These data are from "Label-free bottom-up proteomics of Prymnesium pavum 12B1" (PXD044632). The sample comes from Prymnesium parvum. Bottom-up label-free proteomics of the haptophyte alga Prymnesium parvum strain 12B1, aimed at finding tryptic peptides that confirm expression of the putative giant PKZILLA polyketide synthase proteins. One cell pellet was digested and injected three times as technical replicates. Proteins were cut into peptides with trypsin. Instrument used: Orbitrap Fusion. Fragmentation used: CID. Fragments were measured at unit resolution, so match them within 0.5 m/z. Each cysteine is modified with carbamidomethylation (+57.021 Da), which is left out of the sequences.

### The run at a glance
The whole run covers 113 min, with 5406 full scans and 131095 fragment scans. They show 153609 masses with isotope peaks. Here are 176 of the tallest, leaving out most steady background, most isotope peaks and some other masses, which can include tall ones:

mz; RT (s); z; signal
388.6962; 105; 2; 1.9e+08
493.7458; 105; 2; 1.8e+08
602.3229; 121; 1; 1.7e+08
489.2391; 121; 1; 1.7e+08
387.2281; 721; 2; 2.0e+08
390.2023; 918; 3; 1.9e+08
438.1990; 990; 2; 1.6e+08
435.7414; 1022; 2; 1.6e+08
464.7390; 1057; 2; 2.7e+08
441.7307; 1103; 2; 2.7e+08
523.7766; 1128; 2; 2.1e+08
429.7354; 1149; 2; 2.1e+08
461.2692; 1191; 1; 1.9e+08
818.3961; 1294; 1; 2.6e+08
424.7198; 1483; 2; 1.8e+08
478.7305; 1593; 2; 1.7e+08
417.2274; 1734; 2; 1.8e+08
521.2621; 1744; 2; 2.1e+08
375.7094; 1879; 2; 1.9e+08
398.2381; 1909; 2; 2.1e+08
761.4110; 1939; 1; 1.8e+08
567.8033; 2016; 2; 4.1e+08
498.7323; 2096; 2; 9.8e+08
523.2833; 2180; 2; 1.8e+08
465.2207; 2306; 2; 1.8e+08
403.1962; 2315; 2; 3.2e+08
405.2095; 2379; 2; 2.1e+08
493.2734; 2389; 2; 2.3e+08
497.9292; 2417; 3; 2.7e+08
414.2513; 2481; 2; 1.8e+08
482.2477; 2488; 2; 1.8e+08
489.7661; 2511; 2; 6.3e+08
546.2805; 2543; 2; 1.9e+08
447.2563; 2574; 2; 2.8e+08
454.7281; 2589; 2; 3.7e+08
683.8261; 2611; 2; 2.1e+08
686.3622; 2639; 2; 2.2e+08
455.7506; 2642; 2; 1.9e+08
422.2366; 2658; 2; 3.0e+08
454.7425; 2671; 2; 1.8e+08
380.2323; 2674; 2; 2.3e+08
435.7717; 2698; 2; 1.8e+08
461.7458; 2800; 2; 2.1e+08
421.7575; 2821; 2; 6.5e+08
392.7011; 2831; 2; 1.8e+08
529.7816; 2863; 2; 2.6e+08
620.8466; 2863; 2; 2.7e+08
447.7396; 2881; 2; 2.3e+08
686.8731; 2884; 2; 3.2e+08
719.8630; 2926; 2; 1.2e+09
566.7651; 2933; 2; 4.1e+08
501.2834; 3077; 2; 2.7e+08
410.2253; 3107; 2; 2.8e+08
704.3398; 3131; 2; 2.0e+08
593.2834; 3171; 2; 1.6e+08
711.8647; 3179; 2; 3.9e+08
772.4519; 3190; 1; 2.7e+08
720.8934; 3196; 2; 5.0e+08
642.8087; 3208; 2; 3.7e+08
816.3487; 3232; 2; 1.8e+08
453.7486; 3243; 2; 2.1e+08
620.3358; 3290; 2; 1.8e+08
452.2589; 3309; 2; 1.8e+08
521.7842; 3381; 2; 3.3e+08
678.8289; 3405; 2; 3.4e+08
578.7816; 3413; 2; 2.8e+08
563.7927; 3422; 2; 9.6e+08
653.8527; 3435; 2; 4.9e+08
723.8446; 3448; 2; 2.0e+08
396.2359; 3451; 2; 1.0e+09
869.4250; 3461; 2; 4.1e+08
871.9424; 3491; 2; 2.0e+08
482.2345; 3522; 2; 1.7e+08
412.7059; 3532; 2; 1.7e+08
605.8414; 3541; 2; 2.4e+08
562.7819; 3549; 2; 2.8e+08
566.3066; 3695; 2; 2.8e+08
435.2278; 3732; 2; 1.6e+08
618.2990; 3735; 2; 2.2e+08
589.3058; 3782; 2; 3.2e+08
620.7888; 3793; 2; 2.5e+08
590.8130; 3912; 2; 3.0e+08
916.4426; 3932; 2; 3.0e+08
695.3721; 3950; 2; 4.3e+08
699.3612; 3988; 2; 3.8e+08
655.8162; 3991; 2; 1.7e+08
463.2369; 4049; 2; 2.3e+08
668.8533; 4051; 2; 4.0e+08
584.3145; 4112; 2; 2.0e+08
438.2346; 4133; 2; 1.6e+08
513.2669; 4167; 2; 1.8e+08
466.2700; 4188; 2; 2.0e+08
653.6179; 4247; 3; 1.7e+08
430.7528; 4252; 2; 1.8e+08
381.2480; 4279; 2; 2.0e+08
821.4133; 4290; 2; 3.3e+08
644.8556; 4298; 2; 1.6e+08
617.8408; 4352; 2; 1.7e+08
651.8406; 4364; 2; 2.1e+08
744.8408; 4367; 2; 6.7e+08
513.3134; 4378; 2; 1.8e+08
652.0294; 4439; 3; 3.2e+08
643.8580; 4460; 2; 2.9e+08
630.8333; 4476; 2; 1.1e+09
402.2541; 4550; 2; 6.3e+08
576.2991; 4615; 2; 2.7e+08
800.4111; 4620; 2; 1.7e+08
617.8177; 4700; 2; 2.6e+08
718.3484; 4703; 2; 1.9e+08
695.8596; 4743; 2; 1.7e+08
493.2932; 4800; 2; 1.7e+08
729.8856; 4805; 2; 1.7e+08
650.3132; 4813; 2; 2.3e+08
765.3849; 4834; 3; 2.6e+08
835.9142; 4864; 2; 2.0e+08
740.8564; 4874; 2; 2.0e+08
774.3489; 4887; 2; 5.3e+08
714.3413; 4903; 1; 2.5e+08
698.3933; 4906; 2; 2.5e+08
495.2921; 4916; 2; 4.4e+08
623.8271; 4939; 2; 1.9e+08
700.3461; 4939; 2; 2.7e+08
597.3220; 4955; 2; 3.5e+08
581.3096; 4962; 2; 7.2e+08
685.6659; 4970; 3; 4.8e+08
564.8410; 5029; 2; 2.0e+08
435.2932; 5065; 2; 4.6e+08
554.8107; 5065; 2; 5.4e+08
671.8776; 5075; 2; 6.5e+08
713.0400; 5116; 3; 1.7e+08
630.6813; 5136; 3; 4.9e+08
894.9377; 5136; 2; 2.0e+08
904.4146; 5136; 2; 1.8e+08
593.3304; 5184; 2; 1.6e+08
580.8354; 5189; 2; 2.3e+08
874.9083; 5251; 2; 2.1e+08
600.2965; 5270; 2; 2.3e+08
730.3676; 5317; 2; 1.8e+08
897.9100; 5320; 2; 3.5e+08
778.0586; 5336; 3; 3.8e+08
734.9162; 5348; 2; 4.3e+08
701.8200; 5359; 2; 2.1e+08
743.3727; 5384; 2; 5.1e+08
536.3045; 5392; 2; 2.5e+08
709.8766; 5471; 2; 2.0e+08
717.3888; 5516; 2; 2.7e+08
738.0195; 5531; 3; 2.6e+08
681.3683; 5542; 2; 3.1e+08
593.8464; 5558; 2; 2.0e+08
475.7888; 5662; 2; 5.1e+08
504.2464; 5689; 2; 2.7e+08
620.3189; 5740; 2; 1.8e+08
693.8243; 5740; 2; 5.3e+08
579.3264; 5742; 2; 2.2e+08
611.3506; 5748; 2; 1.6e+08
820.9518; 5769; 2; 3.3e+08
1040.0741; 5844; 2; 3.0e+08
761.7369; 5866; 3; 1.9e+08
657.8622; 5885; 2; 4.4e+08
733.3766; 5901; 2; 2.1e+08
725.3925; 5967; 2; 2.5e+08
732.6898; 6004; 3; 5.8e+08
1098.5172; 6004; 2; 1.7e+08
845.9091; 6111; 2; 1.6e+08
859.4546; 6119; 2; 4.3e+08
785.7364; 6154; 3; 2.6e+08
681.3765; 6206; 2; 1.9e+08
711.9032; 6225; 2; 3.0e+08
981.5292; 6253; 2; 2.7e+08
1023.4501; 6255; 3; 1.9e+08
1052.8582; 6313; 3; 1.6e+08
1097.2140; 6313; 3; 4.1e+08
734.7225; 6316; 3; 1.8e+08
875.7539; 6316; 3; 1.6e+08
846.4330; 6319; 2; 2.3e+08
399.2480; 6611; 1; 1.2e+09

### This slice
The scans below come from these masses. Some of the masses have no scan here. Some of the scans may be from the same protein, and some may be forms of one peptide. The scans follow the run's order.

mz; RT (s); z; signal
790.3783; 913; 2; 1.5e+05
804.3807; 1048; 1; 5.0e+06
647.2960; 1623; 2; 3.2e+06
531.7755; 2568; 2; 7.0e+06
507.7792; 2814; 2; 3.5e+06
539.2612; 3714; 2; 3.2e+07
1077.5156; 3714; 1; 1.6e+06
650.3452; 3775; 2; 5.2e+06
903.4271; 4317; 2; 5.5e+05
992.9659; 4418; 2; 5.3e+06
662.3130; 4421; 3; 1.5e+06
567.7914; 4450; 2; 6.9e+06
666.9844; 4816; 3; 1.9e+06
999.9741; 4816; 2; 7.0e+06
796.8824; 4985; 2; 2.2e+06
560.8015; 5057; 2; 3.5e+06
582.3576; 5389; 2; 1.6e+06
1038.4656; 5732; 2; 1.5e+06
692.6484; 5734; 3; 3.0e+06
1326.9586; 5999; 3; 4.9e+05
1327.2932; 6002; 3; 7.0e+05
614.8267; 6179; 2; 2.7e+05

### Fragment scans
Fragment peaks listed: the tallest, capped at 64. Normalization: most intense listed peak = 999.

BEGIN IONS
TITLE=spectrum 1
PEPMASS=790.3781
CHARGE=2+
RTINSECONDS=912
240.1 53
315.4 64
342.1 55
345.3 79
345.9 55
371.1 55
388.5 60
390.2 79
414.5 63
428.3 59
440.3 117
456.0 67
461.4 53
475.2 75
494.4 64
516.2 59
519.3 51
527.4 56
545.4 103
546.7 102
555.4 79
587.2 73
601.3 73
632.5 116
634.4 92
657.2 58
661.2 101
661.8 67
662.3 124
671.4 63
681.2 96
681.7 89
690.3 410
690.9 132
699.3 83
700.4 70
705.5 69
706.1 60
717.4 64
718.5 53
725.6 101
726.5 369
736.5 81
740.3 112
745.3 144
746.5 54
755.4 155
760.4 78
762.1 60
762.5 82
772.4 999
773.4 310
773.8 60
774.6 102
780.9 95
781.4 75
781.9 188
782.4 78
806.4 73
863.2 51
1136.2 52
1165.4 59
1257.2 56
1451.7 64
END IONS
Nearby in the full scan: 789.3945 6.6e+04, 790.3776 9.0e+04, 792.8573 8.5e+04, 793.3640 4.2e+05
Sequence: TVGGTETAGSAEESRK
Reliability: very strong, 99%
Other possibilities: none
Annotated peaks: [(390.2, "y3+"), (519.3, "y4+"), (806.4, "y7+"), (661.8, "y13++"), (690.3, "y14++"), (740.3, "y15++"), (545.4, "b6+"), (717.4, "b8+"), (240.1, "b3-H2O+"), (527.4, "b6-H2O+"), (699.3, "b8-H2O+"), (781.4, "precursor-H2O++")]

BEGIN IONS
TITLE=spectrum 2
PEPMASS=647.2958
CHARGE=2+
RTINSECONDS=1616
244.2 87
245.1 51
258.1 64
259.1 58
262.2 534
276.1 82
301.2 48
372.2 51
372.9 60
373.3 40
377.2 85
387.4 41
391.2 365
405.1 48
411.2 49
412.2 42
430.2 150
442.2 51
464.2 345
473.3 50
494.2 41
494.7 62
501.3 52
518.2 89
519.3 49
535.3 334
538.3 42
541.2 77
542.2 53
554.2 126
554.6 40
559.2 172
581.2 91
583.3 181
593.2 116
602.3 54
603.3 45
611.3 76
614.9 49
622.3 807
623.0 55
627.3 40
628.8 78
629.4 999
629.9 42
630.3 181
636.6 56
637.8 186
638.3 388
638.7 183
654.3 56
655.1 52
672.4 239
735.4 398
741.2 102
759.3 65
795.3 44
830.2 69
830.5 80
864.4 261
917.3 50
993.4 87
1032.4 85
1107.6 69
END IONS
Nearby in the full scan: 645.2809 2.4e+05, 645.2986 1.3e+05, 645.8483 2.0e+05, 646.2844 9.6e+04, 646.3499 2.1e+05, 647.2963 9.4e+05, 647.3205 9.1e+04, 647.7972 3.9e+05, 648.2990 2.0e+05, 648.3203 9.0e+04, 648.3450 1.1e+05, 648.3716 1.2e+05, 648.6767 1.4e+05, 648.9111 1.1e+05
Sequence: VSNEELSASDSR
Reliability: very strong, 99%
Other possibilities: none
Annotated peaks: [(262.2, "y2+"), (377.2, "y3+"), (464.2, "y4+"), (535.3, "y5+"), (622.3, "y6+"), (735.4, "y7+"), (864.4, "y8+"), (993.4, "y9+"), (1107.6, "y10+"), (554.2, "y10++"), (301.2, "b3+"), (430.2, "b4+"), (559.2, "b5+"), (672.4, "b6+"), (759.3, "b7+"), (830.5, "b8+"), (917.3, "b9+"), (1032.4, "b10+"), (244.2, "y2-H2O+"), (518.2, "y5-NH3+"), (541.2, "b5-H2O+"), (654.3, "b6-H2O+"), (638.3, "precursor-H2O++")]

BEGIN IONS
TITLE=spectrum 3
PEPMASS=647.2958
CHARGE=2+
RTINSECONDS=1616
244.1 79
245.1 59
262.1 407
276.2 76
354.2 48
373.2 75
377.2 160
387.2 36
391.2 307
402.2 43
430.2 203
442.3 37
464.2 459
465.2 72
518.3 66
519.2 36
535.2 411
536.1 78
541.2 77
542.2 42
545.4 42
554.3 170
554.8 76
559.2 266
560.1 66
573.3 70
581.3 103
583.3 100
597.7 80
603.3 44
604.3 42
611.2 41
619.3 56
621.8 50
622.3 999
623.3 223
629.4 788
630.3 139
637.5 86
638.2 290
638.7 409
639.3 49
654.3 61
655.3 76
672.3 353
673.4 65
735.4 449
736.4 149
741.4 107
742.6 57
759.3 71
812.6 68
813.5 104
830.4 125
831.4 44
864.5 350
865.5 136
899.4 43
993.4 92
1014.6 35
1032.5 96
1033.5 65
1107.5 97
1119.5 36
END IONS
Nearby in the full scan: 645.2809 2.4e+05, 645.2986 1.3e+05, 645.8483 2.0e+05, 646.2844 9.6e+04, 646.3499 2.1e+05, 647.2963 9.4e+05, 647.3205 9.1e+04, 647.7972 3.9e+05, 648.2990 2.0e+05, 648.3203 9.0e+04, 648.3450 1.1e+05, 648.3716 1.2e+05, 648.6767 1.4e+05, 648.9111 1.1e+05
Same precursor as scan 2 and at about the same time. The peaks in common include scan 2's y4+, y5+, y6+, y7+, y8+, y9+, y10+ and y10++.
Sequence: VSNEELSASDSR
Reliability: very strong, 99%
Other possibilities: none
Annotated peaks: [(262.1, "y2+"), (377.2, "y3+"), (464.2, "y4+"), (535.2, "y5+"), (622.3, "y6+"), (735.4, "y7+"), (864.5, "y8+"), (993.4, "y9+"), (1107.5, "y10+"), (554.3, "y10++"), (597.7, "y11++"), (430.2, "b4+"), (559.2, "b5+"), (672.3, "b6+"), (759.3, "b7+"), (830.4, "b8+"), (1032.5, "b10+"), (1119.5, "b11+"), (244.1, "y2-H2O+"), (518.3, "y5-NH3+"), (541.2, "b5-H2O+"), (654.3, "b6-H2O+"), (655.3, "b6-NH3+"), (741.4, "b7-H2O+"), (813.5, "b8-NH3+"), (899.4, "b9-H2O+"), (1014.6, "b10-H2O+"), (402.2, "a4+"), (638.7, "precursor-H2O++"), (465.2, "y4+ M+1"), (536.1, "y5+ M+1"), (560.1, "b5+ M+1"), (623.3, "y6+ M+1"), (673.4, "b6+ M+1"), (736.4, "y7+ M+1"), (742.6, "b7-H2O+ M+1"), (831.4, "b8+ M+1"), (865.5, "y8+ M+1"), (1033.5, "b10+ M+1")]

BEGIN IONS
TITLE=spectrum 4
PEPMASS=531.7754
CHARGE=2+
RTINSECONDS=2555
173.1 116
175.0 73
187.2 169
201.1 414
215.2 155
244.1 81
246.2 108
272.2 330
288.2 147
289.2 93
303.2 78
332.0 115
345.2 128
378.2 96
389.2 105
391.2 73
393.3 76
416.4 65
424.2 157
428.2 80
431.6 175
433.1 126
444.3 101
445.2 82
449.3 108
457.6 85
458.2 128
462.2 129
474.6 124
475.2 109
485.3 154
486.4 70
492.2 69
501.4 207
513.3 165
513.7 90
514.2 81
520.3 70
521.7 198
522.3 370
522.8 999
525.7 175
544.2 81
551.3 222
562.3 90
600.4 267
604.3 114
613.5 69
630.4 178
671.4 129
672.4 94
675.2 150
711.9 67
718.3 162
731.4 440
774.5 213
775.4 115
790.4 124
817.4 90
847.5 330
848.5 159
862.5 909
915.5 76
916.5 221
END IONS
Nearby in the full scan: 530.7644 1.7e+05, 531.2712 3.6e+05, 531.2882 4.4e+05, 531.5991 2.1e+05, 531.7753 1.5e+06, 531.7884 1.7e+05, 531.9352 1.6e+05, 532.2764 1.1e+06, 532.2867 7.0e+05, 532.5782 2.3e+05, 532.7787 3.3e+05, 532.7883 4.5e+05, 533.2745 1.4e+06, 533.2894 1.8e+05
Sequence: AEMTEGVVVK
Reliability: very strong, 99%
Other possibilities: none
Annotated peaks: [(246.2, "y2+"), (345.2, "y3+"), (444.3, "y4+"), (501.4, "y5+"), (630.4, "y6+"), (731.4, "y7+"), (862.5, "y8+"), (201.1, "b2+"), (332.0, "b3+"), (433.1, "b4+"), (562.3, "b5+"), (718.3, "b7+"), (817.4, "b8+"), (916.5, "b9+"), (613.5, "y6-NH3+"), (544.2, "b5-H2O+"), (173.1, "a2+"), (522.8, "precursor-H2O++")]

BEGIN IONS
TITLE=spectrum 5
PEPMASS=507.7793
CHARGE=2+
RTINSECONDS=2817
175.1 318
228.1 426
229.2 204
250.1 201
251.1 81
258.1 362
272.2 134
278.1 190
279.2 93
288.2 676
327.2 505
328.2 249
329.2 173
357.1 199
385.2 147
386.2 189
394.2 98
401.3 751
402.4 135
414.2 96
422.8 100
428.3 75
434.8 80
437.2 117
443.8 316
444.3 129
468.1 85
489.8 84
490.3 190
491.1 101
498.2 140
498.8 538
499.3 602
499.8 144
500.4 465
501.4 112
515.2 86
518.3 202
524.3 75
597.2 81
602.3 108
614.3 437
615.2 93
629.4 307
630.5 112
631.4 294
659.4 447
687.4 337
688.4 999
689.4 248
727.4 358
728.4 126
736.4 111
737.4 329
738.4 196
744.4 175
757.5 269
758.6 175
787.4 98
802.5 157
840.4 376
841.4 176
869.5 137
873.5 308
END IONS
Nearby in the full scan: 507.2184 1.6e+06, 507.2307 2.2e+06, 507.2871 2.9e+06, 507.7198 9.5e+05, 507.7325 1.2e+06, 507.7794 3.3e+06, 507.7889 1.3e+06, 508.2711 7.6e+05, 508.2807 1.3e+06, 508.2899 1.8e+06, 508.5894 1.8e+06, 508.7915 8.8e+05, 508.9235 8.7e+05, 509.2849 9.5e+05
Sequence: GAEQEVILR
Reliability: very strong, 99%
Other possibilities: none
Annotated peaks: [(175.1, "y1+"), (288.2, "y2+"), (401.3, "y3+"), (500.4, "y4+"), (629.4, "y5+"), (757.5, "y6+"), (443.8, "y7++"), (258.1, "b3+"), (386.2, "b4+"), (515.2, "b5+"), (614.3, "b6+"), (727.4, "b7+"), (840.4, "b8+"), (869.5, "y7-NH3+"), (498.2, "b5-NH3+"), (597.2, "b6-NH3+"), (498.8, "precursor-H2O++"), (402.4, "y3+ M+1"), (501.4, "y4+ M+1"), (615.2, "b6+ M+1"), (630.5, "y5+ M+1"), (728.4, "b7+ M+1"), (841.4, "b8+ M+1")]

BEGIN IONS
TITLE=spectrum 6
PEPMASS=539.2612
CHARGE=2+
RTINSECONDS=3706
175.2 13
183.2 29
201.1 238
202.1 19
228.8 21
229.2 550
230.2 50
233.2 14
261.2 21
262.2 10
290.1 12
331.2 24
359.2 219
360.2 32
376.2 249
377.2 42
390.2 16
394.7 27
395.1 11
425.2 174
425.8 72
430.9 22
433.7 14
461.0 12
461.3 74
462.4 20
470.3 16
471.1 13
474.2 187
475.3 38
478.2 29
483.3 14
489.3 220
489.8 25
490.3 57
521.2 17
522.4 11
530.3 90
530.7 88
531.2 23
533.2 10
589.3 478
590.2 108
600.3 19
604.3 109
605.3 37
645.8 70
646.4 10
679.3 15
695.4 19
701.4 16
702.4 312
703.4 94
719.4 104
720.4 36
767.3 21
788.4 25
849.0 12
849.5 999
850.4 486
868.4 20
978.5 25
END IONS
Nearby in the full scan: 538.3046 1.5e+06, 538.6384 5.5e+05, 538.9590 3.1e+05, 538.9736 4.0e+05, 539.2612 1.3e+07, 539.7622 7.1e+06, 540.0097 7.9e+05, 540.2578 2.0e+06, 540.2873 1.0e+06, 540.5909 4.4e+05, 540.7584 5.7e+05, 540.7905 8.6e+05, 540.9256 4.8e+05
Sequence: VEFLDDPSR
Reliability: very strong, 99%
Other possibilities: none
Annotated peaks: [(359.2, "y3+"), (474.2, "y4+"), (589.3, "y5+"), (702.4, "y6+"), (849.5, "y7+"), (425.2, "y7++"), (978.5, "y8+"), (489.8, "y8++"), (229.2, "b2+"), (376.2, "b3+"), (489.3, "b4+"), (604.3, "b5+"), (719.4, "b6+"), (201.1, "a2+"), (461.3, "a4+"), (788.4, "a7+"), (530.3, "precursor-H2O++"), (360.2, "y3+ M+1"), (377.2, "b3+ M+1"), (475.3, "y4+ M+1"), (590.2, "y5+ M+1"), (605.3, "b5+ M+1"), (703.4, "y6+ M+1"), (720.4, "b6+ M+1"), (850.4, "y7+ M+1")]

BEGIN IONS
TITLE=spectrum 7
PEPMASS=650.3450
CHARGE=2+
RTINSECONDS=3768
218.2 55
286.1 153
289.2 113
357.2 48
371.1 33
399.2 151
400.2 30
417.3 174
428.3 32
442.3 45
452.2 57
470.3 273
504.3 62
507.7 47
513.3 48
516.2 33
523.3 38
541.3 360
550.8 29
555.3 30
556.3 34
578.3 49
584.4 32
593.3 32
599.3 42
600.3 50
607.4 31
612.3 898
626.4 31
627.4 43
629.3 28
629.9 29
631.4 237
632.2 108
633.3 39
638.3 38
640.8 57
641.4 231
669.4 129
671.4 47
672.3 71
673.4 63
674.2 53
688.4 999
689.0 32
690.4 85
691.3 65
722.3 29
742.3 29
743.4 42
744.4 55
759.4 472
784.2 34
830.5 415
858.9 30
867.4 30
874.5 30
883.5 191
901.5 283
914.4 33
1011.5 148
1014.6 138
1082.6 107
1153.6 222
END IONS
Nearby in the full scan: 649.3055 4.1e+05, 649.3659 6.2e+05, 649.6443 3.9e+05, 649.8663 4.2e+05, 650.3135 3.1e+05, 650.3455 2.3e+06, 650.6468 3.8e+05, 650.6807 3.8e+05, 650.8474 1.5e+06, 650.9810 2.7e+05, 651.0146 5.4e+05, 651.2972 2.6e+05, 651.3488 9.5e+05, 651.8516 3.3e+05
Sequence: DAVLAAAGDVQAAK
Reliability: very strong, 99%
Other possibilities: none
Annotated peaks: [(218.2, "y2+"), (289.2, "y3+"), (417.3, "y4+"), (516.2, "y5+"), (631.4, "y6+"), (688.4, "y7+"), (759.4, "y8+"), (830.5, "y9+"), (901.5, "y10+"), (1014.6, "y11+"), (286.1, "b3+"), (399.2, "b4+"), (470.3, "b5+"), (541.3, "b6+"), (612.3, "b7+"), (669.4, "b8+"), (883.5, "b10+"), (1011.5, "b11+"), (1082.6, "b12+"), (1153.6, "b13+"), (671.4, "y7-NH3+"), (742.3, "y8-NH3+"), (523.3, "b6-H2O+"), (513.3, "a6+"), (632.2, "y6+ M+1")]

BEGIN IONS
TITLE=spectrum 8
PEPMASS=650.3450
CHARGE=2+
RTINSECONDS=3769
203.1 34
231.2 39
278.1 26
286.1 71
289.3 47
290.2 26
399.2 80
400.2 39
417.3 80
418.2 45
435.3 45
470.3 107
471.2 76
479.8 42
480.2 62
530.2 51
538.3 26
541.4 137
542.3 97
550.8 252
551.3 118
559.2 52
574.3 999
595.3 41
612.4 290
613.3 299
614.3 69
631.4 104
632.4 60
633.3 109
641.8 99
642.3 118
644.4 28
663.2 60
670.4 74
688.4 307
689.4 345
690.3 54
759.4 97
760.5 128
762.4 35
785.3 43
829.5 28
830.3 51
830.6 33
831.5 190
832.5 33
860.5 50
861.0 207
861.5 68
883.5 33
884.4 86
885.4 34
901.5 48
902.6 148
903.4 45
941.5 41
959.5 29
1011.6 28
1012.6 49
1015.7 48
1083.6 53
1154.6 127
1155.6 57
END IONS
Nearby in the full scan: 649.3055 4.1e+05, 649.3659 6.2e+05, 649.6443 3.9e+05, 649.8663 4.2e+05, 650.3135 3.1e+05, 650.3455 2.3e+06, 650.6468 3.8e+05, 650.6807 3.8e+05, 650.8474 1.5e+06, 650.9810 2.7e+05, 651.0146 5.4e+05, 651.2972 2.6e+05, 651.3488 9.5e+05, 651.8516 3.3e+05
The same precursor as scan 7 and at about the same time. Recurring here: scan 7's b11+, y3+, y4+, y6+, y7+, y8+, y9+ and y10+.
Sequence: DAVLAAAGDVQAAK
Reliability: very strong, 99%
Other possibilities: none
Annotated peaks: [(289.3, "y3+"), (417.3, "y4+"), (631.4, "y6+"), (688.4, "y7+"), (759.4, "y8+"), (830.6, "y9+"), (901.5, "y10+"), (286.1, "b3+"), (470.3, "b5+"), (541.4, "b6+"), (612.4, "b7+"), (1011.6, "b11+"), (613.3, "y6-H2O+"), (670.4, "y7-H2O+"), (884.4, "y10-NH3+"), (885.4, "y10-NH3+ M+1")]

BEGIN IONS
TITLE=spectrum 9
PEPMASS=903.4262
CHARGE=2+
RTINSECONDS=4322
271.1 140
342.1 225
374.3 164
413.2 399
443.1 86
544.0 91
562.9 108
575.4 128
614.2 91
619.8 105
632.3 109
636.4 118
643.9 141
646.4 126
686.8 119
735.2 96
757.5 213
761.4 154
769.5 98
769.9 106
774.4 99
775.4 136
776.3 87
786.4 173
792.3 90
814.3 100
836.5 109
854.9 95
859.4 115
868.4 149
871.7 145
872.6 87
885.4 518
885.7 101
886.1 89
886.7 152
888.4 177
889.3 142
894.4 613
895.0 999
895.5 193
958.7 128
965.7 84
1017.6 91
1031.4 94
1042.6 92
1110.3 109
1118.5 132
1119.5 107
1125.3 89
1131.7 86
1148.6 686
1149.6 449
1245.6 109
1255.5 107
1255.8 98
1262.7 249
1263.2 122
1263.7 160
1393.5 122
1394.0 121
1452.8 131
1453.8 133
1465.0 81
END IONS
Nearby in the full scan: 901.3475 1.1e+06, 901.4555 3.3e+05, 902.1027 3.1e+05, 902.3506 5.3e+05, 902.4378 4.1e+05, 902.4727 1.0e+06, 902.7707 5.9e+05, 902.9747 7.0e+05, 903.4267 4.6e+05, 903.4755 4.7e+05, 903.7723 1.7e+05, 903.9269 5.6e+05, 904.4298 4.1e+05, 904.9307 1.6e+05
Sequence: ADTSAELTELENGQTAR
Reliability: strong, 90%
Other possibilities: none
Annotated peaks: [(646.4, "y6+"), (775.4, "y7+"), (888.4, "y8+"), (1017.6, "y9+"), (1118.5, "y10+"), (575.4, "b6+"), (1031.4, "b10+"), (894.4, "precursor-H2O++"), (776.3, "y7+ M+1"), (1119.5, "y10+ M+1")]

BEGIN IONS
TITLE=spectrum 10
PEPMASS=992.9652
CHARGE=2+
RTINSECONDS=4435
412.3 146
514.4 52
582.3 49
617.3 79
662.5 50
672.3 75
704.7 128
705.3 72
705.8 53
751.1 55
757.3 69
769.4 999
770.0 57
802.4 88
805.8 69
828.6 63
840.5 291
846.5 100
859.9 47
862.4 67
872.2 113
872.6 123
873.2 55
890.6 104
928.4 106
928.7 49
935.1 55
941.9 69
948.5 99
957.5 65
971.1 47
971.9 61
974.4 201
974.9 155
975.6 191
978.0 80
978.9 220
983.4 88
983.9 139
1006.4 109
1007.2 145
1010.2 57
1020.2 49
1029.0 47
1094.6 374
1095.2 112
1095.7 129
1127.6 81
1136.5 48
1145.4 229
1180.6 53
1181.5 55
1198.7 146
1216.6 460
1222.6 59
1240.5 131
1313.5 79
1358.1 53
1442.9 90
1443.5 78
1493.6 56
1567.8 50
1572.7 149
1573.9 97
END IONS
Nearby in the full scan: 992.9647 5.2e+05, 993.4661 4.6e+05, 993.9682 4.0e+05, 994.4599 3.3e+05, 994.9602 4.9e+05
Sequence: DADVTGSVDDAVAPPEAEVK
Reliability: strong, 90%
Other possibilities: none
Annotated peaks: [(672.3, "y6+"), (769.4, "y7+"), (840.5, "y8+"), (1240.5, "y12+"), (1145.4, "b12+"), (1216.6, "b13+"), (1313.5, "b14+"), (1222.6, "y12-H2O+"), (1567.8, "y16-NH3+"), (957.5, "b10-H2O+"), (1127.6, "b12-H2O+"), (1198.7, "b13-H2O+"), (983.9, "precursor-H2O++")]

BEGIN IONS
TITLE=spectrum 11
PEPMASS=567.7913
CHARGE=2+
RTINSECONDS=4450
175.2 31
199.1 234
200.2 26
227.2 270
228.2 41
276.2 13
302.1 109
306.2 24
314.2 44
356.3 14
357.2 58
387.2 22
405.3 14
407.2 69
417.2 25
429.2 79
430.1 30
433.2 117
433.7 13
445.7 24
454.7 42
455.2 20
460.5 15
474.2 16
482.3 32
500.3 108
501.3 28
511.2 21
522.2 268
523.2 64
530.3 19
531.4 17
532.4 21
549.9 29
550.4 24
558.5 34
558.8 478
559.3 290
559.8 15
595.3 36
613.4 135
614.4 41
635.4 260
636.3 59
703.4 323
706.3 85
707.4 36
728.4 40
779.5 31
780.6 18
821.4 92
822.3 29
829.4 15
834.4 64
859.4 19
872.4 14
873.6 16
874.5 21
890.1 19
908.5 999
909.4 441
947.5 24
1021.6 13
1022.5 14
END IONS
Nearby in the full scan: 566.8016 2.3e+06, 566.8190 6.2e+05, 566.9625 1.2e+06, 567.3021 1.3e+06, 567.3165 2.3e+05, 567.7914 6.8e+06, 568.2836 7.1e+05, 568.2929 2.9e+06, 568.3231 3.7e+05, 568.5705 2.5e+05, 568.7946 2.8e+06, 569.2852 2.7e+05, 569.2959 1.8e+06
Sequence: LLSDAIDTMR
Reliability: very strong, 99%
Other possibilities: none
Annotated peaks: [(175.2, "y1+"), (306.2, "y2+"), (407.2, "y3+"), (522.2, "y4+"), (635.4, "y5+"), (706.3, "y6+"), (821.4, "y7+"), (908.5, "y8+"), (454.7, "y8++"), (511.2, "y9++"), (227.2, "b2+"), (314.2, "b3+"), (429.2, "b4+"), (500.3, "b5+"), (613.4, "b6+"), (728.4, "b7+"), (829.4, "b8+"), (482.3, "b5-H2O+"), (595.3, "b6-H2O+"), (199.1, "a2+"), (558.8, "precursor-H2O++"), (430.1, "b4+ M+1"), (501.3, "b5+ M+1"), (523.2, "y4+ M+1"), (614.4, "b6+ M+1"), (636.3, "y5+ M+1"), (707.4, "y6+ M+1"), (822.3, "y7+ M+1"), (909.4, "y8+ M+1")]

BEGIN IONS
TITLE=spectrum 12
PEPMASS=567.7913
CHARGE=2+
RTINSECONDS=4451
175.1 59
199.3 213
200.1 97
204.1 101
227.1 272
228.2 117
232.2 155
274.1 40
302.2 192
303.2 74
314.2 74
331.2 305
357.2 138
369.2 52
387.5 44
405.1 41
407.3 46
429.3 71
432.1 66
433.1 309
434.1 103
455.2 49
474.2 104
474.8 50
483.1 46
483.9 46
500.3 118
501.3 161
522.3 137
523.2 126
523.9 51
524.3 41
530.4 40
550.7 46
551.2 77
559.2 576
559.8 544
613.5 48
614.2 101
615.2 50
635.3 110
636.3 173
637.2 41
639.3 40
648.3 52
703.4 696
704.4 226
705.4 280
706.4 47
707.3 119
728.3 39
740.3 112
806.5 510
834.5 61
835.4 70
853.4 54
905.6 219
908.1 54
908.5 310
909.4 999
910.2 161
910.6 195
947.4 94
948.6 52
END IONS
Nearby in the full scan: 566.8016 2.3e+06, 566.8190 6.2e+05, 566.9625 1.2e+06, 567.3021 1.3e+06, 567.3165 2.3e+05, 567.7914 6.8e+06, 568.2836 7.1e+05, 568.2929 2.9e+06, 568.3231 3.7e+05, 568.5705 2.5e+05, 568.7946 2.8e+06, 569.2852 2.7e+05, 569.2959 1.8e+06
The same precursor as scan 11 and at about the same time. Shared peaks include that scan's b5+, b6+, b7+, y1+, y3+, y4+, y5+ and y8+.
Sequence: LLSDAIDTMR
Reliability: very strong, 99%
Other possibilities: none
Annotated peaks: [(175.1, "y1+"), (407.3, "y3+"), (522.3, "y4+"), (635.3, "y5+"), (908.5, "y8+"), (227.1, "b2+"), (314.2, "b3+"), (429.3, "b4+"), (500.3, "b5+"), (613.5, "b6+"), (728.3, "b7+"), (199.3, "a2+"), (559.2, "precursor-H2O++")]

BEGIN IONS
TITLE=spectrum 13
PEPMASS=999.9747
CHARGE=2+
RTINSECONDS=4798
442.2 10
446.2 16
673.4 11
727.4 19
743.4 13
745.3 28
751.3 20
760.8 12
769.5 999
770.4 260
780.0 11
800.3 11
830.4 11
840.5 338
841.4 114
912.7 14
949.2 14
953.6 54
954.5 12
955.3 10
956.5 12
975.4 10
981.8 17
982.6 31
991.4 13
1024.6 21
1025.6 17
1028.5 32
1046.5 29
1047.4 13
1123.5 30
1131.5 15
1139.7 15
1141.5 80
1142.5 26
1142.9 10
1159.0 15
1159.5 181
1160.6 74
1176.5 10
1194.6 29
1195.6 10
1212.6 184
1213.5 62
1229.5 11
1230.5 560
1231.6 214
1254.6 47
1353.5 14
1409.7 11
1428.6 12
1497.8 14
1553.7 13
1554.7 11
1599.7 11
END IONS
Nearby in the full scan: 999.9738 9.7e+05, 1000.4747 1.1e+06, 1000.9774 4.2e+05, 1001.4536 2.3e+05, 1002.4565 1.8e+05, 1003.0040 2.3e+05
Sequence: DADVTGSVDDAIAPPEAEVK
Reliability: very strong, 99%
Other possibilities: none
Annotated peaks: [(769.5, "y7+"), (840.5, "y8+"), (953.6, "y9+"), (1024.6, "y10+"), (1254.6, "y12+"), (745.3, "b8+"), (975.4, "b10+"), (1046.5, "b11+"), (1159.5, "b12+"), (1230.5, "b13+"), (1553.7, "b16+"), (751.3, "y7-H2O+"), (1028.5, "b11-H2O+"), (1141.5, "b12-H2O+"), (1212.6, "b13-H2O+"), (770.4, "y7+ M+1"), (841.4, "y8+ M+1"), (954.5, "y9+ M+1"), (1025.6, "y10+ M+1"), (1047.4, "b11+ M+1"), (1142.5, "b12-H2O+ M+1"), (1160.6, "b12+ M+1"), (1213.5, "b13-H2O+ M+1"), (1231.6, "b13+ M+1"), (1554.7, "b16+ M+1")]

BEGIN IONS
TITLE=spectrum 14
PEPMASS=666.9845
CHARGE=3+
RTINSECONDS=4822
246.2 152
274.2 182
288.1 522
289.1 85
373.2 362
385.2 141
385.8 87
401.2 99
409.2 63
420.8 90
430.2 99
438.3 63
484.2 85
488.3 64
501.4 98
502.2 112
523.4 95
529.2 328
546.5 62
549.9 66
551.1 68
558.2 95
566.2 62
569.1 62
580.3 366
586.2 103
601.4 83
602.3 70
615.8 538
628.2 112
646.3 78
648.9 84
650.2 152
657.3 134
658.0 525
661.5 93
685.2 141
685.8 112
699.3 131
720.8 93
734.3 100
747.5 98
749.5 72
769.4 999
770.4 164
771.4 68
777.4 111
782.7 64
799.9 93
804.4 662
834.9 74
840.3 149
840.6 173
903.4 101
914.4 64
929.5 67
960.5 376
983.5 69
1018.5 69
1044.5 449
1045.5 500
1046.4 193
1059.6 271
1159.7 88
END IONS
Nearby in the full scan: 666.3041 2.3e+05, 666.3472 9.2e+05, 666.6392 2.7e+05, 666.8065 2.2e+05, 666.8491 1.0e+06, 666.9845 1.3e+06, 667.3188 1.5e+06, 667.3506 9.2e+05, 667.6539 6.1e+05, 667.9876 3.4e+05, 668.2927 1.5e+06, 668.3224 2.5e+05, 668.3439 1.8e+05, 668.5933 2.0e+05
Sequence: DADVTGSVDDAIAPPEAEVK
Reliability: very strong, 99%
Other possibilities: none
Annotated peaks: [(246.2, "y2+"), (288.1, "y5++"), (769.4, "y7+"), (385.2, "y7++"), (420.8, "y8++"), (720.8, "y14++"), (749.5, "y15++"), (799.9, "y16++"), (401.2, "b4+"), (502.2, "b5+"), (646.3, "b7+"), (488.3, "b10++"), (1159.7, "b12+"), (580.3, "b12++"), (615.8, "b13++"), (777.4, "b16++"), (484.2, "b5-H2O+"), (274.2, "a3+"), (373.2, "a4+ or b8++"), (628.2, "b7-H2O+ or y12++"), (840.6, "y17-H2O++ or y8+"), (770.4, "y7+ M+1")]

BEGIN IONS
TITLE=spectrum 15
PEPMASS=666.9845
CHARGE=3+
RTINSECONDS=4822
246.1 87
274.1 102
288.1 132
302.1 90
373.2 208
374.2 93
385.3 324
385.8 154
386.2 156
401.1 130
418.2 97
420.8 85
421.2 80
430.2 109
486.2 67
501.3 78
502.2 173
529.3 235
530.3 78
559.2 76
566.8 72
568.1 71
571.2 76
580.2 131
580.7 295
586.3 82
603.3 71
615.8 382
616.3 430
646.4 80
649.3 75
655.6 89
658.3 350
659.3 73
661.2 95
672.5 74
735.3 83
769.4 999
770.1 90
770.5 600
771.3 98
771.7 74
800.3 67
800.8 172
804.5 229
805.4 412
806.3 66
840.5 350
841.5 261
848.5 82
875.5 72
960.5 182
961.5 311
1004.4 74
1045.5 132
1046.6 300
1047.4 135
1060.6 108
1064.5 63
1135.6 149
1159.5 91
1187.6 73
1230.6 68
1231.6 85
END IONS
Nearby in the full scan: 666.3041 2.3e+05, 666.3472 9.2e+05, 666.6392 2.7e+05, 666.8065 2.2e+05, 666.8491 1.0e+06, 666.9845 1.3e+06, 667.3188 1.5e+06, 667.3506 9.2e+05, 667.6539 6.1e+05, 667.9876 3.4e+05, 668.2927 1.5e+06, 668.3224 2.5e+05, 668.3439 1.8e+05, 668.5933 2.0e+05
The same precursor as scan 14 and at about the same time. The peaks in common include scan 14's b12+, b12++, y2+, y5++, y7+, y7++, y8++ and y16++.
Sequence: DADVTGSVDDAIAPPEAEVK
Reliability: very strong, 99%
Other possibilities: none
Annotated peaks: [(246.1, "y2+"), (288.1, "y5++"), (672.5, "y6+"), (769.4, "y7+"), (385.3, "y7++"), (840.5, "y8+"), (420.8, "y8++"), (800.3, "y16++"), (302.1, "b3+"), (401.1, "b4+"), (502.2, "b5+"), (559.2, "b6+"), (646.4, "b7+"), (1046.6, "b11+"), (1159.5, "b12+"), (580.7, "b12++"), (1230.6, "b13+"), (616.3, "b13++"), (655.6, "b14-H2O++"), (274.1, "a3+"), (373.2, "a4+ or b8++"), (661.2, "precursor-H2O+++"), (1047.4, "b11+ M+1")]

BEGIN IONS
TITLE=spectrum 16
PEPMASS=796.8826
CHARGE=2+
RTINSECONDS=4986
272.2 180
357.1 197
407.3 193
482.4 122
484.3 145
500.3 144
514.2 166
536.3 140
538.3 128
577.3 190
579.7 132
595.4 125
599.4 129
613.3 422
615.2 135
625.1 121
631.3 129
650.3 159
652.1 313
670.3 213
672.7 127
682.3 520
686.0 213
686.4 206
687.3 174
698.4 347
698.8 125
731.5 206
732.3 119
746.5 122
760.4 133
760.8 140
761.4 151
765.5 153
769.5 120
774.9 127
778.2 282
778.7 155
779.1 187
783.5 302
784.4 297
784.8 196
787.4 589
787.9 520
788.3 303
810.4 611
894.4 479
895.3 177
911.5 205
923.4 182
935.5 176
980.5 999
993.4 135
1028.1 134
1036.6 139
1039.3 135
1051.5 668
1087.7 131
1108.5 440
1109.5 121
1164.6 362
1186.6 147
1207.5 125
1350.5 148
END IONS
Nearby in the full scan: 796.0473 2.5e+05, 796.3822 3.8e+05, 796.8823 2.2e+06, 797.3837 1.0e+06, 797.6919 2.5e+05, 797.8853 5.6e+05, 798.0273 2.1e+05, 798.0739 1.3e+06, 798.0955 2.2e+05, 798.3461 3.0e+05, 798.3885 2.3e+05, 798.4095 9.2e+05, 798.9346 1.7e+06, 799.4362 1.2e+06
Sequence: LEGELAGIQGSMMEK
Reliability: very strong, 99%
Other possibilities: none
Annotated peaks: [(407.3, "y3+"), (538.3, "y4+"), (682.3, "y6+"), (810.4, "y7+"), (923.4, "y8+"), (980.5, "y9+"), (1051.5, "y10+"), (1164.6, "y11+"), (1350.5, "y13+"), (613.3, "b6+"), (670.3, "b7+"), (783.5, "b8+"), (911.5, "b9+"), (1186.6, "b12+"), (595.4, "b6-H2O+"), (765.5, "b8-H2O+"), (894.4, "b9-NH3+"), (272.2, "a3+"), (787.4, "precursor-H2O++"), (895.3, "b9-NH3+ M+1")]

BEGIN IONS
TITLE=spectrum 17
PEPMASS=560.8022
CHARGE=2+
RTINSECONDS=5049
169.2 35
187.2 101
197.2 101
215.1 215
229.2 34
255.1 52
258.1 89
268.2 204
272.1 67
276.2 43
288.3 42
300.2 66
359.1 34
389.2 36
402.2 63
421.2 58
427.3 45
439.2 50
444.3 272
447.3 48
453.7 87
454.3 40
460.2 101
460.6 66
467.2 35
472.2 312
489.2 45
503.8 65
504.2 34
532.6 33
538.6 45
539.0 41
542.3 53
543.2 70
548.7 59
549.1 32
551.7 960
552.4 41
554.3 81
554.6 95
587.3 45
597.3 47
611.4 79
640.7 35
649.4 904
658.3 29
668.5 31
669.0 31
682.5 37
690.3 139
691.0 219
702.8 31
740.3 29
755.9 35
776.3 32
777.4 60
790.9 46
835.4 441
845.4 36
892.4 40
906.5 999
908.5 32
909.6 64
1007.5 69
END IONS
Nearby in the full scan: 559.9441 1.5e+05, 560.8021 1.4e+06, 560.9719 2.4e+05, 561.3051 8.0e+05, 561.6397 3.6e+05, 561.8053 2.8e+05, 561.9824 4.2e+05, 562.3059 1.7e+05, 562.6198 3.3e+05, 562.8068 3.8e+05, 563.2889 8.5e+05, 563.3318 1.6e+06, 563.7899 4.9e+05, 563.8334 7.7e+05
Sequence: LTAWPLYEK
Reliability: very strong, 99%
Other possibilities: none
Annotated peaks: [(276.2, "y2+"), (439.2, "y3+"), (649.4, "y5+"), (835.4, "y6+"), (906.5, "y7+"), (453.7, "y7++"), (1007.5, "y8+"), (215.1, "b2+"), (472.2, "b4+"), (682.5, "b6+"), (845.4, "b7+"), (421.2, "y3-H2O+"), (197.2, "b2-H2O+"), (268.2, "b3-H2O+"), (187.2, "a2+"), (444.3, "a4+"), (258.1, "a3+ or y2-H2O+"), (551.7, "precursor-H2O++")]

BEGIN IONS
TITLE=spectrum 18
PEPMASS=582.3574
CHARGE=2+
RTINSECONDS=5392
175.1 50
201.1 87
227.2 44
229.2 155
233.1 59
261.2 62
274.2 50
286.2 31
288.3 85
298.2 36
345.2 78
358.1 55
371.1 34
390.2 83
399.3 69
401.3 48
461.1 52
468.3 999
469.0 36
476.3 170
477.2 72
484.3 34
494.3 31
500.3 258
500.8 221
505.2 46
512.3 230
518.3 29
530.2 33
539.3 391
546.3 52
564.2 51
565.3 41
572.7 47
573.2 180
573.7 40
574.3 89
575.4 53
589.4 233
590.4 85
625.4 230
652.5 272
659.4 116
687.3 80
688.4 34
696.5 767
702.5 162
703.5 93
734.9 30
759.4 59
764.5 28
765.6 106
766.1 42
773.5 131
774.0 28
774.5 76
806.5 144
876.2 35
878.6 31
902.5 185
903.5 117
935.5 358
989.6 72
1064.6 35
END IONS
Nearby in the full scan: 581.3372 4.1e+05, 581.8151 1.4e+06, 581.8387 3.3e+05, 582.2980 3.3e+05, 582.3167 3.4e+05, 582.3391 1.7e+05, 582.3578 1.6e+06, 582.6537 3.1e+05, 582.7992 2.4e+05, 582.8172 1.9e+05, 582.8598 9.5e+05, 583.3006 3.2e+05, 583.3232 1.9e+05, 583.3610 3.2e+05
Sequence: LGDLLLAPPVR
Reliability: strong, 95%
Other possibilities: none
Annotated peaks: [(175.1, "y1+"), (274.2, "y2+"), (468.3, "y4+"), (539.3, "y5+"), (652.5, "y6+"), (765.6, "y7+"), (878.6, "y8+"), (286.2, "b3+"), (399.3, "b4+"), (512.3, "b5+"), (625.4, "b6+"), (696.5, "b7+"), (989.6, "b10+"), (494.3, "b5-H2O+"), (484.3, "a5+"), (573.2, "precursor-H2O++")]

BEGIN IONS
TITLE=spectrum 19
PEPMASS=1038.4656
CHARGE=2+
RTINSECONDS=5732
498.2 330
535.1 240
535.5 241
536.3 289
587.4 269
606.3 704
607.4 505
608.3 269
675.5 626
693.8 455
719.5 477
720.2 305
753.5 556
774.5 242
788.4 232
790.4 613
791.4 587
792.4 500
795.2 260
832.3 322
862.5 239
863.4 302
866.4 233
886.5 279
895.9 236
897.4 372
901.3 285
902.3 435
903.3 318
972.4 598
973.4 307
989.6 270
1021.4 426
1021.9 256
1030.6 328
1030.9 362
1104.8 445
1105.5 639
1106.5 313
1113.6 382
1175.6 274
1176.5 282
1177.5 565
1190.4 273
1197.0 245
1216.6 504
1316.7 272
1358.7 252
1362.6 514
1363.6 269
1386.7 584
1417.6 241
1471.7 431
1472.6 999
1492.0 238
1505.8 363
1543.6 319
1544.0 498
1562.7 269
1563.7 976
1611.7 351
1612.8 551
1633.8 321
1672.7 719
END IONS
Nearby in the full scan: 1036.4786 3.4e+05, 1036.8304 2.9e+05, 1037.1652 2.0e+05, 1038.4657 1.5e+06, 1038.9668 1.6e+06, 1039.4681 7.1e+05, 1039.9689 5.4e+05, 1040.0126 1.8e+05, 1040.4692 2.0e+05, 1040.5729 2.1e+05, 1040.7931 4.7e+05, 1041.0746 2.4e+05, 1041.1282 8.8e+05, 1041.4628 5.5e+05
Sequence: GAEWAAEDAADQAALAEGMAK
Reliability: strong, 90%
Other possibilities: none
Annotated peaks: [(535.5, "y5+"), (606.3, "y6+"), (719.5, "y7+"), (790.4, "y8+"), (989.6, "y10+"), (1104.8, "y11+"), (1175.6, "y12+"), (901.3, "b9+"), (972.4, "b10+"), (973.4, "b10+ M+1")]

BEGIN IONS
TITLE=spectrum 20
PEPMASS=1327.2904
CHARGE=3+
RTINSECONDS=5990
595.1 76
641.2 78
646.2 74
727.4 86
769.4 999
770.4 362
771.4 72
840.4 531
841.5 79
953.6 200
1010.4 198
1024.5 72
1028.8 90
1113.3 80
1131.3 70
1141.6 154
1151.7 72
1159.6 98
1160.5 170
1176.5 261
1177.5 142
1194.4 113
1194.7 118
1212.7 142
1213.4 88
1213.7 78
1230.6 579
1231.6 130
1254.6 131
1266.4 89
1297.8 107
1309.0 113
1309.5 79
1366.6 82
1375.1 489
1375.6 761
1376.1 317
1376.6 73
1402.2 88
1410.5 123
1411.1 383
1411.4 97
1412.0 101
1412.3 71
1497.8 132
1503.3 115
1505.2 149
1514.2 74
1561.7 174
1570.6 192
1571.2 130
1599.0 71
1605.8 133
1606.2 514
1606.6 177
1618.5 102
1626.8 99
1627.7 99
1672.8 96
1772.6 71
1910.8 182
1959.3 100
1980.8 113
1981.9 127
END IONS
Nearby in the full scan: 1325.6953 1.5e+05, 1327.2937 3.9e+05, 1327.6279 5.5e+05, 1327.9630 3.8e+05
Sequence: DADVTGSVDDAIAPPEAEVKDADVTGSVDDAIAPPEAEVK at M+1
Reliability: strong, 90%
Other possibilities: none
Annotated peaks: [(769.4, "y7+"), (840.4, "y8+"), (953.6, "y9+"), (1024.5, "y10+"), (1254.6, "y12+"), (1497.8, "y15+"), (1599.0, "y16+"), (1375.6, "y27++"), (1411.1, "y28++"), (646.2, "b7+"), (1159.6, "b12+"), (1230.6, "b13+"), (1980.8, "b20+"), (1141.6, "b23++"), (1570.6, "b32++"), (1606.2, "b33++"), (727.4, "b8-H2O+"), (1212.7, "b13-H2O+"), (1309.5, "b14-H2O+"), (1402.2, "y28-NH3++ or y28-H2O++"), (1561.7, "b32-NH3++ or b32-H2O++"), (770.4, "y7+ M+1"), (841.5, "y8+ M+1"), (1231.6, "b13+ M+1"), (1981.9, "b20+ M+1")]

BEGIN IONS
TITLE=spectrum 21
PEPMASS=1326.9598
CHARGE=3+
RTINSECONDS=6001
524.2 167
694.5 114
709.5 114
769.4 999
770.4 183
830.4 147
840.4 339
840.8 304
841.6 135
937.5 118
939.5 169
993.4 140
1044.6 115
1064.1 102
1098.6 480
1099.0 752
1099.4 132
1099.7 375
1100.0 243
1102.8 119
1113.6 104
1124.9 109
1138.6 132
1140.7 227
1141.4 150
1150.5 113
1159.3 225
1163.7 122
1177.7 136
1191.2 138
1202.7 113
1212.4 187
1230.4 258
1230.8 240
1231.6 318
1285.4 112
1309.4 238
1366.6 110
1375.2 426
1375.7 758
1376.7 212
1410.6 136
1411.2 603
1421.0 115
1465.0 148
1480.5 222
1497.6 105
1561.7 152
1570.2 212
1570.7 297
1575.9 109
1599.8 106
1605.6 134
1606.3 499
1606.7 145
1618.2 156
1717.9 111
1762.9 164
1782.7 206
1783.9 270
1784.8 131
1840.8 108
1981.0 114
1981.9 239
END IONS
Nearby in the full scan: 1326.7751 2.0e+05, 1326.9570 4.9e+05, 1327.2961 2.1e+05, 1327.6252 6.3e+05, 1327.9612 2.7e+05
Compared with scan 13, this peptide measures about 1979.92 Da heavier. Recurring here: that scan's b12+, b13+, y7+ and y8+.
Sequence: DADVTGSVDDAIAPPEAEVKDADVTGSVDDAIAPPEAEVK
Reliability: strong, 90%
Other possibilities: none
Annotated peaks: [(769.4, "y7+"), (840.4, "y8+"), (1497.6, "y15+"), (1064.1, "y21++"), (1113.6, "y22++"), (1375.2, "y27++"), (1411.2, "y28++"), (1618.2, "y32++"), (1159.3, "b12+"), (1230.4, "b13+"), (1981.0, "b20+"), (1191.2, "b24++"), (1421.0, "b29++"), (1570.2, "b32++"), (1605.6, "b33++"), (1981.9, "y20-NH3+"), (1606.7, "b17-H2O+"), (1141.4, "b12-H2O+ or b23++"), (770.4, "y7+ M+1")]

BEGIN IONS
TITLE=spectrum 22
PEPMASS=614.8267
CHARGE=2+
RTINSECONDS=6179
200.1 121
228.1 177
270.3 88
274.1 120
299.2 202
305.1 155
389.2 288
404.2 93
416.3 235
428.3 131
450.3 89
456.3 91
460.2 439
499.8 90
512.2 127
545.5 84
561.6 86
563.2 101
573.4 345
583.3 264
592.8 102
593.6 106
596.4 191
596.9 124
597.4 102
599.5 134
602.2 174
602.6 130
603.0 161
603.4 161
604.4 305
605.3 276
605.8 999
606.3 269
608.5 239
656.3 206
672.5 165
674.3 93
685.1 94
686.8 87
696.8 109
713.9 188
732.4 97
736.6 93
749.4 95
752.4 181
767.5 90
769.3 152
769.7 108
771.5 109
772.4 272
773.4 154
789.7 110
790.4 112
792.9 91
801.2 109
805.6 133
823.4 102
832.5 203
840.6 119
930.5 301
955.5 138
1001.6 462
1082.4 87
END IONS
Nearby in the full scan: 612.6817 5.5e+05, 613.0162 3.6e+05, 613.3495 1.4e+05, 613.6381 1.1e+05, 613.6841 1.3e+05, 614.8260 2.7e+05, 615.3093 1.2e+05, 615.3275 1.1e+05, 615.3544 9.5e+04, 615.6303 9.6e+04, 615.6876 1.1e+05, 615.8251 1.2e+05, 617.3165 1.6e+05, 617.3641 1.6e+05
Sequence: NLAEEVLADVR
Reliability: very strong, 99%
Other possibilities: none
Annotated peaks: [(274.1, "y2+"), (389.2, "y3+"), (460.2, "y4+"), (573.4, "y5+"), (672.5, "y6+"), (930.5, "y8+"), (1001.6, "y9+"), (228.1, "b2+"), (299.2, "b3+"), (428.3, "b4+"), (656.3, "b6+"), (769.3, "b7+"), (840.6, "b8+"), (955.5, "b9+"), (752.4, "b7-NH3+"), (200.1, "a2+"), (605.8, "precursor-H2O++")]

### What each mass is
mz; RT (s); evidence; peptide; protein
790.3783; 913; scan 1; TVGGTETAGSAEESRK; Uncharacterized protein (A0AB34J9B3)
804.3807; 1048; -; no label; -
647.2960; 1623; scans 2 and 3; VSNEELSASDSR; NAD(P)-binding domain-containing protein (A0AB34JZ81)
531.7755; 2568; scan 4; AEMTEGVVVK; NAD(P)-binding domain-containing protein (A0AB34JZ81)
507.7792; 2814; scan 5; GAEQEVILR; NAD(P)-binding domain-containing protein (A0AB34JZ81)
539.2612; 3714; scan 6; VEFLDDPSR; 40S ribosomal protein S28 (A0AB34JII0)
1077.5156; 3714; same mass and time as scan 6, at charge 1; VEFLDDPSR; 40S ribosomal protein S28 (A0AB34JII0)
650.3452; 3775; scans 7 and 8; DAVLAAAGDVQAAK; Uncharacterized protein (A0AB34KDJ6)
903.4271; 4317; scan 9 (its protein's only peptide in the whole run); ADTSAELTELENGQTAR; U3 small nucleolar ribonucleoprotein protein MPP10 (A0AB34JBK6) (rests on one peptide)
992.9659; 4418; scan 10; DADVTGSVDDAVAPPEAEVK; Uncharacterized protein (A0AB34KDJ6)
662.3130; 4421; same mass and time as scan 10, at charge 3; DADVTGSVDDAVAPPEAEVK; Uncharacterized protein (A0AB34KDJ6)
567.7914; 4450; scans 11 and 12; LLSDAIDTMR; S1 motif domain-containing protein (A0AB34KBN9)
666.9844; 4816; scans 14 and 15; DADVTGSVDDAIAPPEAEVK; Uncharacterized protein (A0AB34KDJ6)
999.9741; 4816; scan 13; DADVTGSVDDAIAPPEAEVK; Uncharacterized protein (A0AB34KDJ6)
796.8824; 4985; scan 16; LEGELAGIQGSMMEK; NAD(P)-binding domain-containing protein (A0AB34JZ81)
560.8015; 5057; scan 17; LTAWPLYEK; S1 motif domain-containing protein (A0AB34KBN9)
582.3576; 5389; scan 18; LGDLLLAPPVR; Uncharacterized protein (A0AB34J9B3)
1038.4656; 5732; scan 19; GAEWAAEDAADQAALAEGMAK; Uncharacterized protein (A0AB34KDJ6)
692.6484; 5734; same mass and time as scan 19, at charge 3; GAEWAAEDAADQAALAEGMAK; Uncharacterized protein (A0AB34KDJ6)
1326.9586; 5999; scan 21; DADVTGSVDDAIAPPEAEVKDADVTGSVDDAIAPPEAEVK; Uncharacterized protein (A0AB34KDJ6)
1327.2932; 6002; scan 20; DADVTGSVDDAIAPPEAEVKDADVTGSVDDAIAPPEAEVK at M+1; Uncharacterized protein (A0AB34KDJ6)
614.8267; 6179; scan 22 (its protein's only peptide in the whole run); NLAEEVLADVR; Deacetylase sirtuin-type domain-containing protein (A0AB34JQ81) (rests on one peptide)

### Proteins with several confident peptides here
- Scans 1 and 18: 2 peptides of Uncharacterized protein (AB1Y20_002066, A0AB34J9B3). These scans cover residues 67-77 and 366-381 of its 392 residues.
- Scans 2, 3, 4, 5 and 16: 4 peptides of NAD(P)-binding domain-containing protein (AB1Y20_014937, A0AB34JZ81). These scans cover residues 59-70, 105-119, 284-292 and 481-490 of its 514 residues.
- Scans 7, 8, 10, 13, 14, 15, 19, 20 and 21: 5 peptides of Uncharacterized protein (AB1Y20_001817, A0AB34KDJ6). These scans cover residues 117-156, 177-216, 380-393 and 401-421 of its 672 residues.
- Scans 11, 12 and 17: 2 peptides of S1 motif domain-containing protein (AB1Y20_001434, A0AB34KBN9). These scans cover residues 155-163 and 272-281 of its 340 residues.